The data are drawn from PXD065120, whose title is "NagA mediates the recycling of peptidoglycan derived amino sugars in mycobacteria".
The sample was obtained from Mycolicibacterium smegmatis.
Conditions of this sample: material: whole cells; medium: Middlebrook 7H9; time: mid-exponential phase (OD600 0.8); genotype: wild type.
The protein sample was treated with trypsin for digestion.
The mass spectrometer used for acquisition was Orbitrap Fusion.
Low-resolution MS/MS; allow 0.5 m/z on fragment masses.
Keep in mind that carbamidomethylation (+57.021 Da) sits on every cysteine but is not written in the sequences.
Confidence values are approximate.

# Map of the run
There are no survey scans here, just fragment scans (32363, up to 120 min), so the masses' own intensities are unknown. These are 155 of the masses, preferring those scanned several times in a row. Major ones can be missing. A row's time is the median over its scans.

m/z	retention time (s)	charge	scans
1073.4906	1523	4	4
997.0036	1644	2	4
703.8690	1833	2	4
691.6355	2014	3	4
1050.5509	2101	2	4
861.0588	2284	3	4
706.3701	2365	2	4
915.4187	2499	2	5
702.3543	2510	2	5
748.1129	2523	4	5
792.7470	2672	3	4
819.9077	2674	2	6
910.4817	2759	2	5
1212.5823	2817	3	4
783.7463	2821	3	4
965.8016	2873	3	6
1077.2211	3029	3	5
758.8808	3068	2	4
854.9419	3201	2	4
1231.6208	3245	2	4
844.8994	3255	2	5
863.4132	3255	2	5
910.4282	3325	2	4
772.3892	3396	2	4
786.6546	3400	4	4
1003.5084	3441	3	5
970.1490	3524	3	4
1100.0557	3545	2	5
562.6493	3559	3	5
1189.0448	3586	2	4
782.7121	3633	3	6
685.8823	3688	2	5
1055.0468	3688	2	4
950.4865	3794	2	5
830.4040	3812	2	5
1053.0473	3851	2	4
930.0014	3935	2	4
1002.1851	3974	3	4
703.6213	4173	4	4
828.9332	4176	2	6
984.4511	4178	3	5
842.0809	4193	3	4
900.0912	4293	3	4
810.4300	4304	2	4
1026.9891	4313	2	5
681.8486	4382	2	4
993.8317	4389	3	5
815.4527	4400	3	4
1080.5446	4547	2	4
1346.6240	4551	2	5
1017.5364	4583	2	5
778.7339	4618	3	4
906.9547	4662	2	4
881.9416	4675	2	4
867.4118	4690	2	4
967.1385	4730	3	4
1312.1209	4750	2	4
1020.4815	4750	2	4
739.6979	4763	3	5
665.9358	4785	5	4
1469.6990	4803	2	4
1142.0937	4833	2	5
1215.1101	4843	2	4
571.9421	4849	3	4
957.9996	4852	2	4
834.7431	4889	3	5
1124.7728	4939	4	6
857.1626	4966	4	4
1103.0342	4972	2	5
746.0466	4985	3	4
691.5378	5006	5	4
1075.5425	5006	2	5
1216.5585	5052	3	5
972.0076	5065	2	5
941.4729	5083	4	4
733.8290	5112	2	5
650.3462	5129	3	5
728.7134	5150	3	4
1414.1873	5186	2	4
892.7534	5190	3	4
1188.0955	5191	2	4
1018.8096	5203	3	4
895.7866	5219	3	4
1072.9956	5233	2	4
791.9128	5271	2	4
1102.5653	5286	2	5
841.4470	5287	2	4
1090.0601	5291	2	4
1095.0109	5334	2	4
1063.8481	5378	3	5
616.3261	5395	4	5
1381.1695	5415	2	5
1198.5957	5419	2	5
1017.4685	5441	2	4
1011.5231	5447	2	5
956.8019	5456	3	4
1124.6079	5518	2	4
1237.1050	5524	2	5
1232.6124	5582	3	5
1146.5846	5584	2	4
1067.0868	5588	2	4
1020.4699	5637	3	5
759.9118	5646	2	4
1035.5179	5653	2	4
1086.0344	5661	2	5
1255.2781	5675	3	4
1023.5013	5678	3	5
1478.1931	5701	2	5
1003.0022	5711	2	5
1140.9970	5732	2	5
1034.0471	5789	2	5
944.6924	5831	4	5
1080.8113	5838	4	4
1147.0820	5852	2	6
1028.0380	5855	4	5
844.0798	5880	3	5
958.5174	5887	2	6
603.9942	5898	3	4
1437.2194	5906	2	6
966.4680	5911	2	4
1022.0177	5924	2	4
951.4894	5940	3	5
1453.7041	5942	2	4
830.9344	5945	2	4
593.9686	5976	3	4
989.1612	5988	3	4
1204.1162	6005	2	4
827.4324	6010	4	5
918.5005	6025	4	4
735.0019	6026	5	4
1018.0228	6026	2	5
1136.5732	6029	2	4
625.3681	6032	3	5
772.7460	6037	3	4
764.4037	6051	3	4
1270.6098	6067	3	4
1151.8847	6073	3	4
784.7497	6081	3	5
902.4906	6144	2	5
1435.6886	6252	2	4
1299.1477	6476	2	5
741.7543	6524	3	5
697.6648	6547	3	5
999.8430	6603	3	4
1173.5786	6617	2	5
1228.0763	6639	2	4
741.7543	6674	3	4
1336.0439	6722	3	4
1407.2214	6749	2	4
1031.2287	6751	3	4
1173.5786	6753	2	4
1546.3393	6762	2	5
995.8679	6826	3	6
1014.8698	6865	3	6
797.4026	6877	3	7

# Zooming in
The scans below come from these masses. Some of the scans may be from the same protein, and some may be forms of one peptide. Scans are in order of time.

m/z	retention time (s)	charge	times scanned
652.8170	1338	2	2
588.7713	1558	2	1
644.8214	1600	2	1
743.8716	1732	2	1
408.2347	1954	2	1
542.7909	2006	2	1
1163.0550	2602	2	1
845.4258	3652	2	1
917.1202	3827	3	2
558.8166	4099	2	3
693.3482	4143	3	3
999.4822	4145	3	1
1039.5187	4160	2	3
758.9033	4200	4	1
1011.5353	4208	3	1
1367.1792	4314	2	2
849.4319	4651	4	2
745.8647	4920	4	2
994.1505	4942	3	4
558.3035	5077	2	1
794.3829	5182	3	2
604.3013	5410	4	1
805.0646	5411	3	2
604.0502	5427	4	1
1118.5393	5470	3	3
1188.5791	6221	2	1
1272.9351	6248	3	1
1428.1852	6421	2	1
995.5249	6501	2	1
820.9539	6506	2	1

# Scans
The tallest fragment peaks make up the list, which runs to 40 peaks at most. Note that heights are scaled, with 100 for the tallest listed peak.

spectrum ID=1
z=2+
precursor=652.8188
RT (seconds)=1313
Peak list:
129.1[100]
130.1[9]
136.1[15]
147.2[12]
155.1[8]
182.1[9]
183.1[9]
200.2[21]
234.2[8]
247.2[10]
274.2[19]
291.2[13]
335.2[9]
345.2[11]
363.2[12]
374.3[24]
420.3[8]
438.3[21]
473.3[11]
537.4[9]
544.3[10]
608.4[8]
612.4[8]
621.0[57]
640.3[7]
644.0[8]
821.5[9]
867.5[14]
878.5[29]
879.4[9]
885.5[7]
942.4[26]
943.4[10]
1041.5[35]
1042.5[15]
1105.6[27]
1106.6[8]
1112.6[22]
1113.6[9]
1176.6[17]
Best match: KAYGGGYAVM[Oxidation]GSK (firm, 99%)
Peak labels: y1 = 147.2 | y2 = 234.2 | y3 = 291.2 | y4 = 438.3 | y5 = 537.4 | y6 = 608.4 | y9 = 885.5 | y10 = 942.4 | y11 = 1105.6 | y12 = 1176.6 | b2 = 200.2 | b3 = 363.2 | b9 = 867.5 | y1-H2O = 129.1 | y3-NH3 = 274.2 | y11-H2O(2+) = 544.3 | b2-H2O = 182.1 | b2-NH3 = 183.1 | b3-H2O = 345.2 | a3 = 335.2 | p-H2O(2+) = 644.0 | immonium Y = 136.1 | y10 13C = 943.4 | y11 13C = 1106.6

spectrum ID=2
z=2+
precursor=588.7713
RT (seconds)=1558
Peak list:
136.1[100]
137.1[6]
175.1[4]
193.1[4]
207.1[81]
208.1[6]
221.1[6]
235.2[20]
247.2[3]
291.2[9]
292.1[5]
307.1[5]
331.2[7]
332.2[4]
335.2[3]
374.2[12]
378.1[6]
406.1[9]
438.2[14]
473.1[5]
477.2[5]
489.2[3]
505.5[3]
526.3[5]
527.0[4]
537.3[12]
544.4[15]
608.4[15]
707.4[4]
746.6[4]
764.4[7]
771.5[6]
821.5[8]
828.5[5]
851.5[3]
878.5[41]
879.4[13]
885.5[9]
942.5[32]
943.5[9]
Relative to scan 1, this peptide measures about 128.10 Da lighter. Shared peaks include that scan's y3, y4, y5, y6, y9 and y10. Moved by the same mass: scan 1's b3 to 235.2 (b2 here).
Best match: AYGGGYAVM[Oxidation]GSK (firm, 99%)
Peak labels: y3 = 291.2 | y4 = 438.2 | y5 = 537.3 | y6 = 608.4 | y7 = 771.5 | y8 = 828.5 | y9 = 885.5 | y10 = 942.5 | b2 = 235.2 | b3 = 292.1 | b5 = 406.1 | y11-H2O(2+) = 544.4 | b4-H2O = 331.2 | a2 = 207.1 | immonium Y = 136.1

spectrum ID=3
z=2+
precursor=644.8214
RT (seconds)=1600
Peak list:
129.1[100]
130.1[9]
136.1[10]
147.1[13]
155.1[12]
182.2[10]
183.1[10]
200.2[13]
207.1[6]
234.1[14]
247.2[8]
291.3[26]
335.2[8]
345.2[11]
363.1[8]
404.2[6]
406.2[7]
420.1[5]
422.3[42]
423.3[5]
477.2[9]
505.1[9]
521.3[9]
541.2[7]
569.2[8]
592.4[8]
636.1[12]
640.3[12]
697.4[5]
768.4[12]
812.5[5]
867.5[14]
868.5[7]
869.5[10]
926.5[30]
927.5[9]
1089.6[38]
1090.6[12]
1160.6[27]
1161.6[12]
Compared with scan 1, the neutral mass is about 15.99 Da lighter. The peaks in common include that scan's b2, b3, b9, y1, y2 and y3. Shifted by that mass: scan 1's y4 to 422.3, y5 to 521.3, y6 to 592.4, y9 to 869.5, y10 to 926.5.
Best match: KAYGGGYAVMGSK (firm, 99%)
Peak labels: y1 = 147.1 | y2 = 234.1 | y3 = 291.3 | y4 = 422.3 | y5 = 521.3 | y6 = 592.4 | y8 = 812.5 | y9 = 869.5 | y10 = 926.5 | y11 = 1089.6 | y12 = 1160.6 | b2 = 200.2 | b3 = 363.1 | b4 = 420.1 | b5 = 477.2 | b7 = 697.4 | b8 = 768.4 | b9 = 867.5 | y1-H2O = 129.1 | y4-H2O = 404.2 | b2-H2O = 182.2 | b2-NH3 = 183.1 | b3-H2O = 345.2 | a3 = 335.2 | p-H2O(2+) = 636.1 | immonium Y = 136.1 | y4 13C = 423.3 | b9 13C = 868.5 | y10 13C = 927.5 | y11 13C = 1090.6 | y12 13C = 1161.6

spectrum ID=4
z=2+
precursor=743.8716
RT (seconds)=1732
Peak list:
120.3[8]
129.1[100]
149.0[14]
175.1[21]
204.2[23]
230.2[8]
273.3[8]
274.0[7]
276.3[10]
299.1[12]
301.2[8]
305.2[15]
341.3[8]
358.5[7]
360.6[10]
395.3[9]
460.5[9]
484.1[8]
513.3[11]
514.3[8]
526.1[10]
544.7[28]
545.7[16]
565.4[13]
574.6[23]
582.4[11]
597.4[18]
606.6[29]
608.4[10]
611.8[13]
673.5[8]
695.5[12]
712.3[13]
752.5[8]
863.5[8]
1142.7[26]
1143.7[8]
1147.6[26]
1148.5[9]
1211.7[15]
Best match: FKPSM[Oxidation]QGSGVFTGK (firm, 99%)
Peak labels: y2 = 204.2 | y3 = 305.2 | y6 = 608.4 | y7 = 695.5 | y8 = 752.5 | y12 = 1211.7 | y12(2+) = 606.6 | b2 = 276.3 | y1-H2O = 129.1 | y9-NH3 = 863.5 | y12-H2O(2+) = 597.4

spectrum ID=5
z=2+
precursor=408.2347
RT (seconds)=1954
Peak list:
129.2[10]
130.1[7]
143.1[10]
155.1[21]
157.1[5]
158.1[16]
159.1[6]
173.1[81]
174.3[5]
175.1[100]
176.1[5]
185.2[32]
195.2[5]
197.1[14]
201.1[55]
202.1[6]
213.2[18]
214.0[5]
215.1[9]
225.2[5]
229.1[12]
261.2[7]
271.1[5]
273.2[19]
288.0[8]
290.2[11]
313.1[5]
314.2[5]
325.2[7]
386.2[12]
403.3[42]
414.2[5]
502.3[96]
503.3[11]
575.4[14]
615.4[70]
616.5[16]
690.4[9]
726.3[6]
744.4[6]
Best match: AEIVLDR (firm, 99%)
Peak labels: y1 = 175.1 | y2 = 290.2 | y3 = 403.3 | y4 = 502.3 | y5 = 615.4 | y6 = 744.4 | b2 = 201.1 | b3 = 314.2 | y1-H2O = 157.1 | y1-NH3 = 158.1 | y2-NH3 = 273.2 | y3-NH3 = 386.2 | a2 = 173.1 | y4 13C = 503.3 | y5 13C = 616.5

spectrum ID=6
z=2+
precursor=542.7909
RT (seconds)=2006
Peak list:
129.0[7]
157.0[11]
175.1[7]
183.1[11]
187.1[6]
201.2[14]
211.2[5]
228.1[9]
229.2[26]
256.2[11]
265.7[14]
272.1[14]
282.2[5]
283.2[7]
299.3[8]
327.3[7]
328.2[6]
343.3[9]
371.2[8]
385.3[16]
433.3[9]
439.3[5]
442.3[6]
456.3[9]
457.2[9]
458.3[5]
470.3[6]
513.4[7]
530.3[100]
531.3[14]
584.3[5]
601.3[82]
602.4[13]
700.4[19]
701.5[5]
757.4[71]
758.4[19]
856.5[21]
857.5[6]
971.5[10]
Best match: LDVGVAPGGGSR (firm, 99%)
Peak labels: y1 = 175.1 | y5 = 433.3 | y6 = 530.3 | y6(2+) = 265.7 | y7 = 601.3 | y8 = 700.4 | y9 = 757.4 | y10 = 856.5 | y11 = 971.5 | b2 = 229.2 | b3 = 328.2 | b4 = 385.3 | y6-NH3 = 513.4 | y7-NH3 = 584.3 | b2-H2O = 211.2 | a2 = 201.2 | a5 = 456.3 | y6 13C = 531.3 | y7 13C = 602.4 | y8 13C = 701.5 | y9 13C = 758.4 | y10 13C = 857.5

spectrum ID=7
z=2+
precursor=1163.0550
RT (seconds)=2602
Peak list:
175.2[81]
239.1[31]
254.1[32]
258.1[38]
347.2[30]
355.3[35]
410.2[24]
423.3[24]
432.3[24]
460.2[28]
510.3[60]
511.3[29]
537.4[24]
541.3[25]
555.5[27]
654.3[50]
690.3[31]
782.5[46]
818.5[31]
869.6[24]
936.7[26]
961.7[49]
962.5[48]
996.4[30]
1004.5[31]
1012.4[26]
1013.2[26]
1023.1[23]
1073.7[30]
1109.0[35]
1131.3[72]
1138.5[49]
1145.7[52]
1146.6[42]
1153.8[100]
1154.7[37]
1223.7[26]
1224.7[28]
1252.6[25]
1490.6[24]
Best match: LGTTTVYVTHDQTEAM[Oxidation]TLGDR (good, 90%)
Peak labels: y1 = 175.2 | y3 = 347.2 | y4 = 460.2 | y11 = 1252.6 | y13 = 1490.6 | b9 = 936.7 | b10 = 1073.7 | b10(2+) = 537.4 | b3-H2O = 254.1 | b4-H2O = 355.3 | b6-H2O = 555.5 | p-H2O(2+) = 1153.8

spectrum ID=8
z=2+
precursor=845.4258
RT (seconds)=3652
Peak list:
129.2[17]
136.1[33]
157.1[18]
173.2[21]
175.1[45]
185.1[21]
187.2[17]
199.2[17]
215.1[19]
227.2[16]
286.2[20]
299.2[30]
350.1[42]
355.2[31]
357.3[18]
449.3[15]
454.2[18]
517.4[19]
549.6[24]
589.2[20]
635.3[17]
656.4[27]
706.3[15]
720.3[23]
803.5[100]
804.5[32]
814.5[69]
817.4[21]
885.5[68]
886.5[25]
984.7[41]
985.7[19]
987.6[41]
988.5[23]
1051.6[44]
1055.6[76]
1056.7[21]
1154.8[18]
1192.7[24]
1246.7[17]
Best match: ADYADVAVAGTPGEVVR (firm, 99%)
Peak labels: y1 = 175.1 | y6 = 656.4 | y8 = 814.5 | y9 = 885.5 | y10 = 984.7 | y11 = 1055.6 | y12 = 1154.8 | b2 = 187.2 | b3 = 350.1 | b6 = 635.3 | b7 = 706.3 | y1-H2O = 157.1 | immonium Y = 136.1 | y9 13C = 886.5 | y10 13C = 985.7 | y11 13C = 1056.7

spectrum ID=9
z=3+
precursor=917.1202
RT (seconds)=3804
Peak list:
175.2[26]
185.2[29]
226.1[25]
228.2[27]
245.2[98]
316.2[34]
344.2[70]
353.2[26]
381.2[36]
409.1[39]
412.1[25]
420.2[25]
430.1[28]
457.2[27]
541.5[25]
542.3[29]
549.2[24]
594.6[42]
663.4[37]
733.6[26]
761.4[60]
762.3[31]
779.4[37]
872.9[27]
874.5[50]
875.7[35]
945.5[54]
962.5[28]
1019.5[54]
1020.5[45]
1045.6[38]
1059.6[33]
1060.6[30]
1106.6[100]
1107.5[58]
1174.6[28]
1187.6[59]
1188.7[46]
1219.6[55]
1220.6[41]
Best match: VDGHPVGVIANQPM[Oxidation]VLSGAIDNEASDK (firm, 99%)
Peak labels: y3(2+) = 175.2 | y4 = 420.2 | y5 = 549.2 | y6 = 663.4 | y9 = 962.5 | y10 = 1019.5 | y11 = 1106.6 | y12 = 1219.6 | y14(2+) = 733.6 | b4 = 409.1 | b8 = 761.4 | b9 = 874.5 | b10 = 945.5 | b11 = 1059.6 | b12 = 1187.6 | b12(2+) = 594.6 | b8(2+) or a4 = 381.2 | b8 13C = 762.3 | b9 13C = 875.7 | y11 13C = 1107.5 | b12 13C = 1188.7 | y12 13C = 1220.6

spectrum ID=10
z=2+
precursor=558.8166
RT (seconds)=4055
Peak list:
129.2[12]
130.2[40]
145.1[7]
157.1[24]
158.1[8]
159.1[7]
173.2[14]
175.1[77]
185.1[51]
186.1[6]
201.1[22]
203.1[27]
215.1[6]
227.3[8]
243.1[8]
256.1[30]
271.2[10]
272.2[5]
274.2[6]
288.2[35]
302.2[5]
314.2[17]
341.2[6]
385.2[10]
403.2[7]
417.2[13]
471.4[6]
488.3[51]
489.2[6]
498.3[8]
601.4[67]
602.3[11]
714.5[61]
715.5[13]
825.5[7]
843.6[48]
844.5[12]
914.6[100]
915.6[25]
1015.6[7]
Best match: TTAELLAELR (firm, 99%)
Peak labels: y2 = 288.2 | y3 = 417.2 | y4 = 488.3 | y5 = 601.4 | y6 = 714.5 | y7 = 843.6 | y8 = 914.6 | y9 = 1015.6 | b2 = 203.1 | b3 = 274.2 | b4 = 403.2 | y1-H2O = 157.1 | y2-NH3 = 271.2 | y4-NH3 = 471.4 | y7-H2O = 825.5 | b2-H2O = 185.1 | b3-H2O = 256.1 | b4-H2O = 385.2 | b5-H2O = 498.3 | y1 or a2 = 175.1 | y4 13C = 489.2 | y5 13C = 602.3 | y6 13C = 715.5 | y7 13C = 844.5 | y8 13C = 915.6

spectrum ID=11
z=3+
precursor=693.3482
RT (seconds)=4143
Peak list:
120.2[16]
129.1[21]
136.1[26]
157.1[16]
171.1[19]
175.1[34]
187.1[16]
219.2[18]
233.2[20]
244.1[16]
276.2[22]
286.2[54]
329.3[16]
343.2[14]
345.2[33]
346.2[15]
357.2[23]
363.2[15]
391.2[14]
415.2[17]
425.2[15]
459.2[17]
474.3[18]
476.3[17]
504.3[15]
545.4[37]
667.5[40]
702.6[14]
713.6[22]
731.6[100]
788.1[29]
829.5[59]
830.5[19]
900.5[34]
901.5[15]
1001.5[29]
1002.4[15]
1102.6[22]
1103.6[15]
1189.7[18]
Best match: LGDAFLGAGSSTTAHFAEAVR (firm, 99%)
Peak labels: y1 = 175.1 | y3 = 345.2 | y4 = 474.3 | y5 = 545.4 | y7 = 829.5 | y7(2+) = 415.2 | y8 = 900.5 | y9 = 1001.5 | y10 = 1102.6 | y11 = 1189.7 | y13(2+) = 667.5 | y15(2+) = 731.6 | y16(2+) = 788.1 | b2 = 171.1 | b3 = 286.2 | b4 = 357.2 | b5 = 504.3 | y1-H2O = 157.1 | a5 = 476.3 | immonium F = 120.2 | y7 13C = 830.5 | y8 13C = 901.5 | y9 13C = 1002.4 | y10 13C = 1103.6

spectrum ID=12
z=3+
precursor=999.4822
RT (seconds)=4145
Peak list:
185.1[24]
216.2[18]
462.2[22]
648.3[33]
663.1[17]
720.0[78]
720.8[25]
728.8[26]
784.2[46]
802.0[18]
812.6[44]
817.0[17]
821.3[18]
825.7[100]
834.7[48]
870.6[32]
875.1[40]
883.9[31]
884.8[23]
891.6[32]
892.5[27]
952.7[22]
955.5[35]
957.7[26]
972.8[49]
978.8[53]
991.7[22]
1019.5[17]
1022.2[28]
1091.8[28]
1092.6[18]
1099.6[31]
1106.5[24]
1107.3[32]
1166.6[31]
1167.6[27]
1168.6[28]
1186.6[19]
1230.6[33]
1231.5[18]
Best match: GTIDGRPVGVFSHDQTVFQGSVGEM[Oxidation]FGR (good, 90%)
Peak labels: y9 = 955.5 | y11 = 1230.6 | b10 = 952.7 | b11 = 1099.6 | b12 = 1186.6 | b14(2+) = 720.0 | b15(2+) = 784.2 | b16(2+) = 834.7 | b17(2+) = 883.9 | b18(2+) = 957.7 | b12-H2O = 1168.6 | b16-H2O(2+) = 825.7 | b17-H2O(2+) = 875.1 | y11 13C = 1231.5

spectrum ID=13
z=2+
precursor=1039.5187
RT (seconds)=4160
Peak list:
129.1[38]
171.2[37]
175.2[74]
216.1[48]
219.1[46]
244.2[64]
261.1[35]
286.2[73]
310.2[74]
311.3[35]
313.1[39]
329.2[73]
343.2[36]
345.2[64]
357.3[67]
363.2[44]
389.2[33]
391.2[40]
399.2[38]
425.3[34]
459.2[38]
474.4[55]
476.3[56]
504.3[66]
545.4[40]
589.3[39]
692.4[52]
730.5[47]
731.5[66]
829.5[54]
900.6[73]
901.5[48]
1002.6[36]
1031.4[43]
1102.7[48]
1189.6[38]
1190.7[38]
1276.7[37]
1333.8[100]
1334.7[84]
Same neutral mass as scan 11, in a different charge state and at about the same time. Recurring here: that scan's y3, y4, y5, y7, y8, y10, y11 and y15(2+).
Best match: LGDAFLGAGSSTTAHFAEAVR (firm, 99%)
Peak labels: y1 = 175.2 | y3 = 345.2 | y4 = 474.4 | y5 = 545.4 | y6 = 692.4 | y7 = 829.5 | y8 = 900.6 | y10 = 1102.7 | y11 = 1189.6 | y12 = 1276.7 | y13 = 1333.8 | y15(2+) = 731.5 | b2 = 171.2 | b3 = 286.2 | b4 = 357.3 | b5 = 504.3 | a4 = 329.2 | a5 = 476.3 | y8 13C = 901.5 | y13 13C = 1334.7

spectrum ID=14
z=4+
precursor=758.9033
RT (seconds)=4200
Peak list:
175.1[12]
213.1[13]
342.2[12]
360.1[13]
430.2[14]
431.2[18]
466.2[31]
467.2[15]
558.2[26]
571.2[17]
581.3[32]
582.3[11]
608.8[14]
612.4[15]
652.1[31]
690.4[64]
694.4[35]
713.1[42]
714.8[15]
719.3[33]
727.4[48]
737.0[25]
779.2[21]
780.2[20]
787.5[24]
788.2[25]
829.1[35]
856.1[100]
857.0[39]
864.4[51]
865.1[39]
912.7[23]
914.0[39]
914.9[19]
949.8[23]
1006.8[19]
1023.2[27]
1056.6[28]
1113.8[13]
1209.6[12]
Best match: QARPENIIVGIRPEHIEDSALLDGYAR (firm, 99%)
Peak labels: y1 = 175.1 | y4 = 466.2 | y5 = 581.3 | y6 = 694.4 | y11 = 1209.6 | y18(2+) = 1006.8 | b14(2+) = 787.5 | b15(2+) = 856.1 | b15(3+) = 571.2 | b17(3+) = 652.1 | b18(3+) = 690.4 | b19(3+) = 719.3 | b20(2+) = 1113.8 | b16(3+) or y16-H2O(3+) = 608.8 | b16(2+) or y16-H2O(2+) = 912.7

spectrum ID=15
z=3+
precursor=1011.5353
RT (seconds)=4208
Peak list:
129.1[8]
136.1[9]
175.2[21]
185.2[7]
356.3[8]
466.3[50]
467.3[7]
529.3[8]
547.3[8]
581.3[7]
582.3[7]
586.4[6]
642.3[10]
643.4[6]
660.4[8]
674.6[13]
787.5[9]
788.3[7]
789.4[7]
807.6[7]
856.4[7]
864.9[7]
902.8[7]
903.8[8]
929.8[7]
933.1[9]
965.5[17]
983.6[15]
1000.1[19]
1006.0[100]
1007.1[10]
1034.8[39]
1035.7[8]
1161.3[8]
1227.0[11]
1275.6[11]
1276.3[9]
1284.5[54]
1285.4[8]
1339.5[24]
Same neutral mass as scan 14, in a different charge state and at about the same time. The peaks in common include that scan's b14(2+), y1, y4 and y5.
Best match: QARPENIIVGIRPEHIEDSALLDGYAR (good, 90%)
Peak labels: y1 = 175.2 | y4 = 466.3 | y5 = 581.3 | y7 = 807.6 | y9 = 965.5 | y24(2+) = 1339.5 | b3 = 356.3 | b12(2+) = 674.6 | b14(2+) = 787.5 | b18(2+) = 1034.8 | b22(2+) = 1227.0 | b23(2+) = 1284.5 | b16-H2O(2+) = 903.8 | b21-H2O(2+) = 1161.3 | b23-H2O(2+) or b23-NH3(2+) = 1275.6 | immonium Y = 136.1 | y4 13C = 467.3

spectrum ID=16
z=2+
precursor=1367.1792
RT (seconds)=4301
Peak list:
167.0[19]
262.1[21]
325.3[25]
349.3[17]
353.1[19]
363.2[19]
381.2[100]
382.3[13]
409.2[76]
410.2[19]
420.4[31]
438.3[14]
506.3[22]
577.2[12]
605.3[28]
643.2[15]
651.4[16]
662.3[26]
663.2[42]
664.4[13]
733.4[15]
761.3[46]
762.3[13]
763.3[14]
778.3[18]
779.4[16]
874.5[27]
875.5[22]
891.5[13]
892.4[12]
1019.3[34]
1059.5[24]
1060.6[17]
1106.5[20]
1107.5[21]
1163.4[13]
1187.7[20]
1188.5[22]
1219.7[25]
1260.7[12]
Relative to scan 9, this peptide measures about 15.99 Da lighter. Shared peaks include that scan's b9, b11, b12, y4, y6, y10, y11 and y12.
Best match: VDGHPVGVIANQPMVLSGAIDNEASDK (firm, 99%)
Peak labels: y2 = 262.1 | y3 = 349.3 | y4 = 420.4 | y6 = 663.2 | y7 = 778.3 | y8 = 891.5 | y10 = 1019.3 | y11 = 1106.5 | y12 = 1219.7 | y23(2+) = 1163.4 | b4 = 409.2 | b5 = 506.3 | b6 = 605.3 | b7 = 662.3 | b8 = 761.3 | b9 = 874.5 | b11 = 1059.5 | b12 = 1187.7 | a4 = 381.2 | a6 = 577.2 | a8 = 733.4 | b4 13C = 410.2 | y6 13C = 664.4 | b8 13C = 762.3 | b11 13C = 1060.6

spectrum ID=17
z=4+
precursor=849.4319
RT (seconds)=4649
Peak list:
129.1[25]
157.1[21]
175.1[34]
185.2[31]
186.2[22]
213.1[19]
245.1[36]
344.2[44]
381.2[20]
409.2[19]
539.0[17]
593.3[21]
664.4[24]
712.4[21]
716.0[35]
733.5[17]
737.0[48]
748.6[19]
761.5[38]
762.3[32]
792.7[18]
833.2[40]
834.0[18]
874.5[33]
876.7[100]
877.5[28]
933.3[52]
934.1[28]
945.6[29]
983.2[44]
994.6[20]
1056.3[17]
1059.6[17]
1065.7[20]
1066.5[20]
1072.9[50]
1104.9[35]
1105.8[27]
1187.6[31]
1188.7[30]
Compared with scan 9, this peptide measures about 645.36 Da heavier. Shared peaks include that scan's b4, b8, b9, b10, b11 and b12. Shifted by that mass, divided by the ion's charge: scan 9's y4 to 1065.7 (y10 here), y14(2+) to 1056.3 (y20(2+) here).
Best match: VDGHPVGVIANQPM[Oxidation]VLSGAIDNEASDKAASFIR (firm, 99%)
Peak labels: y1 = 175.1 | y5 = 593.3 | y6 = 664.4 | y7 = 792.7 | y9 = 994.6 | y10 = 1065.7 | y13(2+) = 712.4 | y16(2+) = 833.2 | y17(2+) = 876.7 | y18(2+) = 933.3 | y20(2+) = 1056.3 | y21(2+) = 1104.9 | y21(3+) = 737.0 | b4 = 409.2 | b8 = 761.5 | b9 = 874.5 | b10 = 945.6 | b11 = 1059.6 | b12 = 1187.6 | y1-H2O = 157.1 | a8 = 733.5 | b8(2+) or a4 = 381.2

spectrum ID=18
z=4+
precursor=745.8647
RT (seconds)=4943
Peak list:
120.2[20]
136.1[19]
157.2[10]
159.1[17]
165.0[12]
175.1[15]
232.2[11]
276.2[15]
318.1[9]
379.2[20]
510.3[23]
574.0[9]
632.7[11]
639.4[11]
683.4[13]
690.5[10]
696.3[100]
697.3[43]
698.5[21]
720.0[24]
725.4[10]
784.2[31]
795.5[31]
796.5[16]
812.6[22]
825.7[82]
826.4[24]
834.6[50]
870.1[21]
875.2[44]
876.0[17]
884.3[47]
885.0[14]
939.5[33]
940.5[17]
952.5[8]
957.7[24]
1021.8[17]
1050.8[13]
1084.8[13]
Compared with scan 12, this peptide measures about 16.00 Da lighter. Recurring here: scan 12's b10, b14(2+), b15(2+), b16(2+), b17(2+) and b18(2+). Moved by the same mass: that scan's y9 to 939.5.
Best match: GTIDGRPVGVFSHDQTVFQGSVGEMFGR (firm, 99%)
Peak labels: y1 = 175.1 | y2 = 232.2 | y3 = 379.2 | y4 = 510.3 | y5 = 639.4 | y6 = 696.3 | y7 = 795.5 | y9 = 939.5 | b2 = 159.1 | b10 = 952.5 | b14(2+) = 720.0 | b15(2+) = 784.2 | b16(2+) = 834.6 | b17(2+) = 884.3 | b18(2+) = 957.7 | b19(2+) = 1021.8 | y1-H2O = 157.2 | b16-H2O(2+) = 825.7 | b17-H2O(2+) = 875.2 | immonium F = 120.2 | y9 13C = 940.5

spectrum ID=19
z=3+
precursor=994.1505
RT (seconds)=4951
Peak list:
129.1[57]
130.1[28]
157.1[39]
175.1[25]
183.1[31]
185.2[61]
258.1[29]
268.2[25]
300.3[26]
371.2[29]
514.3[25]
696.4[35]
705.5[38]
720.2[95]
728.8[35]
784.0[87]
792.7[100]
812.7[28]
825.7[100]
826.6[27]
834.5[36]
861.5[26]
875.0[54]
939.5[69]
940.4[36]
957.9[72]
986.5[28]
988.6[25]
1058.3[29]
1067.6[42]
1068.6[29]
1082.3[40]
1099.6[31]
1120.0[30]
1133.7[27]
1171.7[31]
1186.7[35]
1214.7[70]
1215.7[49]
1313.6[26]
Same neutral mass as scan 18, in a different charge state and at about the same time. The peaks in common include that scan's b14(2+), b15(2+), b16(2+), b18(2+), y1, y6 and y9.
Best match: GTIDGRPVGVFSHDQTVFQGSVGEMFGR (good, 90%)
Peak labels: y1 = 175.1 | y6 = 696.4 | y9 = 939.5 | y10 = 1067.6 | y11 = 1214.7 | y12 = 1313.6 | b11 = 1099.6 | b12 = 1186.7 | b14(2+) = 720.2 | b15(2+) = 784.0 | b16(2+) = 834.5 | b18(2+) = 957.9 | b23(2+) = 1171.7 | y1-H2O = 157.1 | y21-H2O(2+) = 1133.7 | b16-H2O(2+) = 825.7 | b17-H2O(2+) = 875.0 | p-H2O(3+) = 988.6 | y9 13C = 940.4 | y10 13C = 1068.6 | y11 13C = 1215.7

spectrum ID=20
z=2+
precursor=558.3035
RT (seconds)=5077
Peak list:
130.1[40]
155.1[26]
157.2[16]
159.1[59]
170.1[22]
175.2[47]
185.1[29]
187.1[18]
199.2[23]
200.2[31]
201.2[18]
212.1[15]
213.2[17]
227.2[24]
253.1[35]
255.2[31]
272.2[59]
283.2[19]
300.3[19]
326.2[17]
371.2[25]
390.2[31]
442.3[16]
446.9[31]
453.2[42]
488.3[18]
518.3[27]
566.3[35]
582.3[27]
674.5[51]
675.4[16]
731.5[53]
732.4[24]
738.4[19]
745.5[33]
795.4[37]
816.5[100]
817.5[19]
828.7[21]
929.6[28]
Best match: WLAAWLAER (firm, 99%)
Peak labels: y1 = 175.2 | y4 = 488.3 | y5 = 674.5 | y6 = 745.5 | y7 = 816.5 | y8 = 929.6 | b2 = 300.3 | b3 = 371.2 | b4 = 442.3 | y1-H2O = 157.2 | a2 = 272.2 | y5 13C = 675.4 | y7 13C = 817.5

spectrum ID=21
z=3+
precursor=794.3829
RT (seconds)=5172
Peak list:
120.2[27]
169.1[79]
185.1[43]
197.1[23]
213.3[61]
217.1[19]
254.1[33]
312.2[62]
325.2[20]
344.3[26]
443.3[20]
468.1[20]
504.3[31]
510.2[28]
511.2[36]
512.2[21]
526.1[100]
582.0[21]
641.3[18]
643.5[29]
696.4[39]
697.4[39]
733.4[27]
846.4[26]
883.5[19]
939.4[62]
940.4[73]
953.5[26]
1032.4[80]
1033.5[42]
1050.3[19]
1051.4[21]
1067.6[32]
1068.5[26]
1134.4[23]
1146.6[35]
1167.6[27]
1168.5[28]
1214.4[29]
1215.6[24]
Relative to scan 19, this peptide measures about 599.30 Da lighter. Shared peaks include scan 19's y6, y9, y10 and y11.
Best match: PVGVFSHDQTVFQGSVGEMFGR (good, 90%)
Peak labels: y4 = 510.2 | y6 = 696.4 | y9 = 939.4 | y10 = 1067.6 | y11 = 1214.4 | b2 = 197.1 | b3 = 254.1 | b11 = 1167.6 | b10-NH3 = 1051.4 | a2 = 169.1 | a4 = 325.2 | immonium F = 120.2 | y11 13C = 1215.6

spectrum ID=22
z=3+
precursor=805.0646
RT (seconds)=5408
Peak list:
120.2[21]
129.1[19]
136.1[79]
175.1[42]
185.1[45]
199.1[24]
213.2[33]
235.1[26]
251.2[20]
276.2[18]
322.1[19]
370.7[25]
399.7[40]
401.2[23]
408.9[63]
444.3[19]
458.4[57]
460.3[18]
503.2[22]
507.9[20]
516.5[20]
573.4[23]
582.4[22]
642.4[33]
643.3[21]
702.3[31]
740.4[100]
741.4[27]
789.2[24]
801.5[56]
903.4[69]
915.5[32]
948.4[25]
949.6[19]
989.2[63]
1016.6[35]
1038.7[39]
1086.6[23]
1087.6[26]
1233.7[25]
Best match: DRDIAMVFQSYALYPHMTVR (firm, 98%)
Peak labels: y1 = 175.1 | y5 = 643.3 | y5(2+) = 322.1 | y6 = 740.4 | y6(2+) = 370.7 | y7 = 903.4 | y8 = 1016.6 | y9 = 1087.6 | b6 = 702.3 | b7 = 801.5 | b7(2+) = 401.2 | b8 = 948.4 | b10(2+) = 582.4 | y10-NH3 = 1233.7 | b10-H2O(2+) = 573.4 | immonium F = 120.2 | immonium Y = 136.1 | y6 13C = 741.4 | b8 13C = 949.6

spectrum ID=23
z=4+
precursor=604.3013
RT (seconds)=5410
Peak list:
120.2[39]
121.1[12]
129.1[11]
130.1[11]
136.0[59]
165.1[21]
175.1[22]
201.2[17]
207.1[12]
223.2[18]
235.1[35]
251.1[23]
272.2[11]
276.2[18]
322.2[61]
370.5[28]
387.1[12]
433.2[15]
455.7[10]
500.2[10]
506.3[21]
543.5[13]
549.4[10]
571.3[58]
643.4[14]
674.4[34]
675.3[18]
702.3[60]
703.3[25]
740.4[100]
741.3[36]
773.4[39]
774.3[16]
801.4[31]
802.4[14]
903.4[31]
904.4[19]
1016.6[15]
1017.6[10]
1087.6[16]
Best match: DRDIAMVFQSYALYPHMTVR via the M+1 peak (firm, 99%)
Peak labels: y1 = 175.1 | y4 = 506.3 | y5 = 643.4 | y5(2+) = 322.2 | y6 = 740.4 | y7 = 903.4 | y8 = 1016.6 | y9 = 1087.6 | b2 = 272.2 | b3 = 387.1 | b4 = 500.2 | b4(2+) = 251.1 | b5 = 571.3 | b6 = 702.3 | b7 = 801.4 | a6 or b17-H2O(3+) = 674.4 | immonium F = 120.2 | immonium Y = 136.0 | b6 13C = 703.3 | y6 13C = 741.3 | b7 13C = 802.4 | y7 13C = 904.4 | y8 13C = 1017.6

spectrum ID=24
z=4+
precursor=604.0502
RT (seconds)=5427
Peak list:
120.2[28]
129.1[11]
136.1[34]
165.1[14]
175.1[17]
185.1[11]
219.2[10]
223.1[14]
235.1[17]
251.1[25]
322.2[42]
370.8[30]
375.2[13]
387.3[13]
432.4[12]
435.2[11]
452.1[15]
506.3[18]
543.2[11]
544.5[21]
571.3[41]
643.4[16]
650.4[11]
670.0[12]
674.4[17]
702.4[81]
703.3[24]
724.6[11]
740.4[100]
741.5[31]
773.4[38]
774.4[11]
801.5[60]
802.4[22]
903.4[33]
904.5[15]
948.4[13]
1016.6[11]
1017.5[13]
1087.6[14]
Same neutral mass as scan 22, in a different charge state and at about the same time. The peaks in common include that scan's y1, y5, y5(2+), y6, y6(2+), y7, y8 and y9.
Best match: DRDIAMVFQSYALYPHMTVR (firm, 99%)
Peak labels: y1 = 175.1 | y3 = 375.2 | y4 = 506.3 | y5 = 643.4 | y5(2+) = 322.2 | y6 = 740.4 | y6(2+) = 370.8 | y7 = 903.4 | y8 = 1016.6 | y9 = 1087.6 | y9(2+) = 544.5 | b3 = 387.3 | b5 = 571.3 | b6 = 702.4 | b7 = 801.5 | y12-H2O(2+) = 724.6 | a6 = 674.4 | a7 = 773.4 | immonium F = 120.2 | immonium Y = 136.1 | b6 13C = 703.3 | y6 13C = 741.5 | b7 13C = 802.4 | y7 13C = 904.5

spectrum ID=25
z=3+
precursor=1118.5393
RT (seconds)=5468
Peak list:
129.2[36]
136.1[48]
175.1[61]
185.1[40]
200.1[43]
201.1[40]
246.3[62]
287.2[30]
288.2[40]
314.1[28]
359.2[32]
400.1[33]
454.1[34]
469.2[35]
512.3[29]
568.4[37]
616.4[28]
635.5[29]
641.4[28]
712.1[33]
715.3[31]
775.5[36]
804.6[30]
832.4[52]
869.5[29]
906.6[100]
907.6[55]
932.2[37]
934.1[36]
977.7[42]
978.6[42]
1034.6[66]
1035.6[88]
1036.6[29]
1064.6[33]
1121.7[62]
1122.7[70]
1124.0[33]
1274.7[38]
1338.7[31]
Best match: YVHFTTEGAGAESAQLAELAADSGAGTNQFIAR (good, 90%)
Peak labels: y1 = 175.1 | y2 = 246.3 | y3 = 359.2 | y8 = 906.6 | y9 = 977.7 | y10 = 1034.6 | y11 = 1121.7 | y32(3+) = 1064.6 | b3 = 400.1 | b15(2+) = 775.5 | b16(2+) = 832.4 | b18(2+) = 932.2 | y5-H2O = 616.4 | immonium Y = 136.1 | y8 13C = 907.6

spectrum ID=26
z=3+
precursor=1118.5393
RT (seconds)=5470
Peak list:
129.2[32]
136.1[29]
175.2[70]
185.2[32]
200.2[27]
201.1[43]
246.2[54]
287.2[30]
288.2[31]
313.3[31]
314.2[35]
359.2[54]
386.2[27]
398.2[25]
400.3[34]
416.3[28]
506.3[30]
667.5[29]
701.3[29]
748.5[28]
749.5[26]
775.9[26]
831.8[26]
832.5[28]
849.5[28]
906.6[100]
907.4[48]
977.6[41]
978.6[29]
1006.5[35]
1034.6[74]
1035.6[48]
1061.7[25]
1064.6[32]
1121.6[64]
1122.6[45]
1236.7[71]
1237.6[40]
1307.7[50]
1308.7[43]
The same precursor as scan 25 and at about the same time. Shared peaks include scan 25's y1, y2, y3, y8, y9, y10, y11 and y32(3+).
Best match: YVHFTTEGAGAESAQLAELAADSGAGTNQFIAR (firm, 99%)
Peak labels: y1 = 175.2 | y2 = 246.2 | y3 = 359.2 | y4 = 506.3 | y6 = 748.5 | y7 = 849.5 | y8 = 906.6 | y9 = 977.6 | y10 = 1034.6 | y11 = 1121.6 | y12 = 1236.7 | y13 = 1307.7 | y32(3+) = 1064.6 | b3 = 400.3 | b9 = 1006.5 | b16(2+) = 831.8 | immonium Y = 136.1 | y8 13C = 907.4 | y10 13C = 1035.6 | y11 13C = 1122.6 | y12 13C = 1237.6 | y13 13C = 1308.7

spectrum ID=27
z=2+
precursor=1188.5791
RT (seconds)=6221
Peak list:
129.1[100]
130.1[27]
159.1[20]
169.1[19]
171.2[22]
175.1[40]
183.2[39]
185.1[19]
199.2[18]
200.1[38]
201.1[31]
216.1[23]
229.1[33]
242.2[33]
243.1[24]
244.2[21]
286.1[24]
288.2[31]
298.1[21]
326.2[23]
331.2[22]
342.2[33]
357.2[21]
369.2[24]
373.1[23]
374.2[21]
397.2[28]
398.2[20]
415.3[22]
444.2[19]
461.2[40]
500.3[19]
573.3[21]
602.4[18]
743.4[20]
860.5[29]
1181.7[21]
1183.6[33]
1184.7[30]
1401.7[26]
Best match: LMEWVAM[Oxidation]VGCPIIGINDSAGAR (tentative, 40%); alternatively LM[Oxidation]EWVAMVGCPIIGINDSAGAR (speculative, 15%)
Peak labels, taking the likeliest candidate: y1 = 175.1 | y5 = 461.2 | y9 = 860.5 | y12 = 1183.6 | y2-NH3 = 229.1 | y3-NH3 = 286.1 | y5-NH3 = 444.2 | b3 or y4 = 374.2 | immonium W = 159.1 | y12 13C = 1184.7

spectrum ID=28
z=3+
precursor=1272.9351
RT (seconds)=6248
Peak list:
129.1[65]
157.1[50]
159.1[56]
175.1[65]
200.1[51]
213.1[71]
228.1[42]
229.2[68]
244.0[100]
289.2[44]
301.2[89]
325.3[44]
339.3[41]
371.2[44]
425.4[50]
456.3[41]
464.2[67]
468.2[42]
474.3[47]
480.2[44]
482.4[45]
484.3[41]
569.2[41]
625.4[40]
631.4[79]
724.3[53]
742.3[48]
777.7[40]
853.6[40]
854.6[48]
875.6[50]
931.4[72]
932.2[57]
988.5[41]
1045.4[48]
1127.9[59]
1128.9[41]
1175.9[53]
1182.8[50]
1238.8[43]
Best match: DQGYMFITGPDVIKDVTGEDVTFDELGGADEQAKR (tentative, 60%)
Peak labels: y1 = 175.1 | y5 = 631.4 | y9 = 931.4 | b2 = 244.0 | b3 = 301.2 | b4 = 464.2 | b6 = 742.3 | y1-H2O = 157.1 | y4-H2O = 484.3

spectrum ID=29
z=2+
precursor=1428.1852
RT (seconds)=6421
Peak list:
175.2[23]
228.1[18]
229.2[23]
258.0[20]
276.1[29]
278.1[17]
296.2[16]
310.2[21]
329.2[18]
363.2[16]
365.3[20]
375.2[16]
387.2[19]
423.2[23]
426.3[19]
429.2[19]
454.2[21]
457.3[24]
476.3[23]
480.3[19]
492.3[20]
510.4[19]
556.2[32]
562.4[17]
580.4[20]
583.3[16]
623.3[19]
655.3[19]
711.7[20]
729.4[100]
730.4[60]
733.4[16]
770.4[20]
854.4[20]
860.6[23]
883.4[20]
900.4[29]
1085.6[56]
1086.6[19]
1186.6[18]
Best match: FCDSYNLPLVFVVDTPGAMPGVAEEK (good, 90%)
Peak labels: y2 = 276.1 | y4 = 476.3 | y7 = 729.4 | y8 = 860.6 | y11 = 1085.6 | y12 = 1186.6 | b3 = 423.2 | b4 = 510.4 | b7 = 900.4 | y3-H2O = 387.2 | b4-H2O = 492.3 | b5-H2O = 655.3 | b6-NH3 = 770.4 | b7-NH3 = 883.4 | y7 13C = 730.4 | y11 13C = 1086.6

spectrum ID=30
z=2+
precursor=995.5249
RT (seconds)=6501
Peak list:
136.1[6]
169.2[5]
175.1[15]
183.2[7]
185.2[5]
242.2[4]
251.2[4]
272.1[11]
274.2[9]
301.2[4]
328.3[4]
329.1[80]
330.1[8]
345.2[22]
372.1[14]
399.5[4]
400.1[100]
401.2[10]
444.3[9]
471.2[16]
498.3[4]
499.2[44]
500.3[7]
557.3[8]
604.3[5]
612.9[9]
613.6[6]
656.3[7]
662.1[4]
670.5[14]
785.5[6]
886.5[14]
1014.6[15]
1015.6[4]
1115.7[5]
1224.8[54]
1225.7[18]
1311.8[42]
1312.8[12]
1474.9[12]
Best match: CAGGAVYSPIQTDLLVAVR (firm, 99%)
Peak labels: y1 = 175.1 | y2 = 274.2 | y3 = 345.2 | y4 = 444.3 | y5 = 557.3 | y6 = 670.5 | y7 = 785.5 | y8 = 886.5 | y9 = 1014.6 | y11 = 1224.8 | y11(2+) = 612.9 | y12 = 1311.8 | y12(2+) = 656.3 | y13 = 1474.9 | b4-NH3 = 329.1 | b5-NH3 = 400.1 | b6-H2O = 498.3 | b6-NH3 or y9-H2O(2+) = 499.2 | immonium Y = 136.1 | b5-NH3 13C = 401.2 | y9 13C = 1015.6 | y11 13C = 1225.7 | y12 13C = 1312.8

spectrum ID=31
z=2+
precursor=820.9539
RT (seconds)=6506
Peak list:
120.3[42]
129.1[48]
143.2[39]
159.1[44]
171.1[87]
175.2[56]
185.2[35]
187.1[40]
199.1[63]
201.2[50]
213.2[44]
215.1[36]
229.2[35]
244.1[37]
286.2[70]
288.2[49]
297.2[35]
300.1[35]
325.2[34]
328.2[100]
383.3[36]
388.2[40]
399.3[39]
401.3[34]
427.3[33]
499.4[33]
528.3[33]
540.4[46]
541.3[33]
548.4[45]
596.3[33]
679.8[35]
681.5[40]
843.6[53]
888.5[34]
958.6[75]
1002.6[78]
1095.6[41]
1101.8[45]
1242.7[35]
Best match: GIDLFHDLVETLIR (firm, 99%)
Peak labels: y1 = 175.2 | y2 = 288.2 | y3 = 401.3 | y7 = 843.6 | y8 = 958.6 | y9 = 1095.6 | y9(2+) = 548.4 | y10 = 1242.7 | b2 = 171.1 | b3 = 286.2 | b4 = 399.3 | y3-H2O = 383.3 | b5-H2O = 528.3 | a2 = 143.2 | immonium F = 120.3

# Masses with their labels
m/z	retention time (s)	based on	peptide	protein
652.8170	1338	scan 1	KAYGGGYAVM[Oxidation]GSK	Propionyl-CoA carboxylase beta chain (A0R616)
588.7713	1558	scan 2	AYGGGYAVM[Oxidation]GSK	Propionyl-CoA carboxylase beta chain (A0R616)
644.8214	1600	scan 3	KAYGGGYAVMGSK	Propionyl-CoA carboxylase beta chain (A0R616)
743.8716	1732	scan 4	FKPSM[Oxidation]QGSGVFTGK	Amidase, hydantoinase/carbamoylase (I7GCP3)
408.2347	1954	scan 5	AEIVLDR	sugC
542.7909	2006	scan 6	LDVGVAPGGGSR	Luciferase-like domain-containing protein (A0QSG9)
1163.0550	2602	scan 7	LGTTTVYVTHDQTEAM[Oxidation]TLGDR	sugC
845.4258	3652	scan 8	ADYADVAVAGTPGEVVR	Luciferase-like domain-containing protein (A0QSG9)
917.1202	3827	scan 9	VDGHPVGVIANQPM[Oxidation]VLSGAIDNEASDK	Propionyl-CoA carboxylase beta chain (A0R616)
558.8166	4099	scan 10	TTAELLAELR	Propionyl-CoA carboxylase beta chain (A0R616)
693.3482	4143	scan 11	LGDAFLGAGSSTTAHFAEAVR	Luciferase-like domain-containing protein (A0QSG9)
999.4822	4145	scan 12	GTIDGRPVGVFSHDQTVFQGSVGEM[Oxidation]FGR	Propionyl-CoA carboxylase beta chain (A0R616)
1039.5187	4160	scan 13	LGDAFLGAGSSTTAHFAEAVR	Luciferase-like domain-containing protein (A0QSG9)
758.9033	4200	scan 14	QARPENIIVGIRPEHIEDSALLDGYAR	sugC
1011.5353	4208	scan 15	QARPENIIVGIRPEHIEDSALLDGYAR	sugC
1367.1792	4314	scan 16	VDGHPVGVIANQPMVLSGAIDNEASDK	Propionyl-CoA carboxylase beta chain (A0R616)
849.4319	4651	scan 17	VDGHPVGVIANQPM[Oxidation]VLSGAIDNEASDKAASFIR	Propionyl-CoA carboxylase beta chain (A0R616)
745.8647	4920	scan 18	GTIDGRPVGVFSHDQTVFQGSVGEMFGR	Propionyl-CoA carboxylase beta chain (A0R616)
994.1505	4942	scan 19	GTIDGRPVGVFSHDQTVFQGSVGEMFGR	Propionyl-CoA carboxylase beta chain (A0R616)
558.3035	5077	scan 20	WLAAWLAER	Amidase, hydantoinase/carbamoylase (I7GCP3)
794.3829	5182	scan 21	PVGVFSHDQTVFQGSVGEMFGR	Propionyl-CoA carboxylase beta chain (A0R616)
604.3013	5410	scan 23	DRDIAMVFQSYALYPHMTVR via the M+1 peak	sugC
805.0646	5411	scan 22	DRDIAMVFQSYALYPHMTVR	sugC
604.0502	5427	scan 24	DRDIAMVFQSYALYPHMTVR	sugC
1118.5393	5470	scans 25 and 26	YVHFTTEGAGAESAQLAELAADSGAGTNQFIAR	sugC
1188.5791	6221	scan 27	LMEWVAM[Oxidation]VGCPIIGINDSAGAR (only a guess)	Propionyl-CoA carboxylase beta chain (A0R616), if the peptide is right
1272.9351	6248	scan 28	DQGYMFITGPDVIKDVTGEDVTFDELGGADEQAKR (uncertain)	Propionyl-CoA carboxylase beta chain (A0R616), if the peptide is right
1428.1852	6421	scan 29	FCDSYNLPLVFVVDTPGAMPGVAEEK	Propionyl-CoA carboxylase beta chain (A0R616)
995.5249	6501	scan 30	CAGGAVYSPIQTDLLVAVR	Propionyl-CoA carboxylase beta chain (A0R616)
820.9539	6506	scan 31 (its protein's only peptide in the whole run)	GIDLFHDLVETLIR	Transcriptional regulatory protein (I7F903) (rests on one peptide)

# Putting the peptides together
- Scans 1, 2, 3, 9, 10, 12, 16, 17, 18, 19, 21, 29 and 30: 9 peptides of Propionyl-CoA carboxylase beta chain (MSMEG_6391, A0R616). These scans cover residues 5-14, 79-106, 167-185, 315-373 and 401-413 of its 517 residues. Scans 27 and 28 may belong here too.
- Scans 4 and 20: 2 peptides of Amidase, hydantoinase/carbamoylase (MSMEI_3921, I7GCP3). These scans cover residues 51-59 and 143-156 of its 431 residues.
- Scans 5, 7, 14, 15, 22, 23, 24, 25 and 26: 5 peptides of Trehalose import ATP-binding protein SugC (sugC, I7FJ82). These scans cover residues 2-8, 79-98, 188-208, 276-302 and 323-355 of its 406 residues.
- Scans 6, 8, 11 and 13: 3 peptides of Luciferase-like domain-containing protein (MSMEG_1475, A0QSG9). These scans cover residues 114-125, 200-220 and 269-285 of its 326 residues.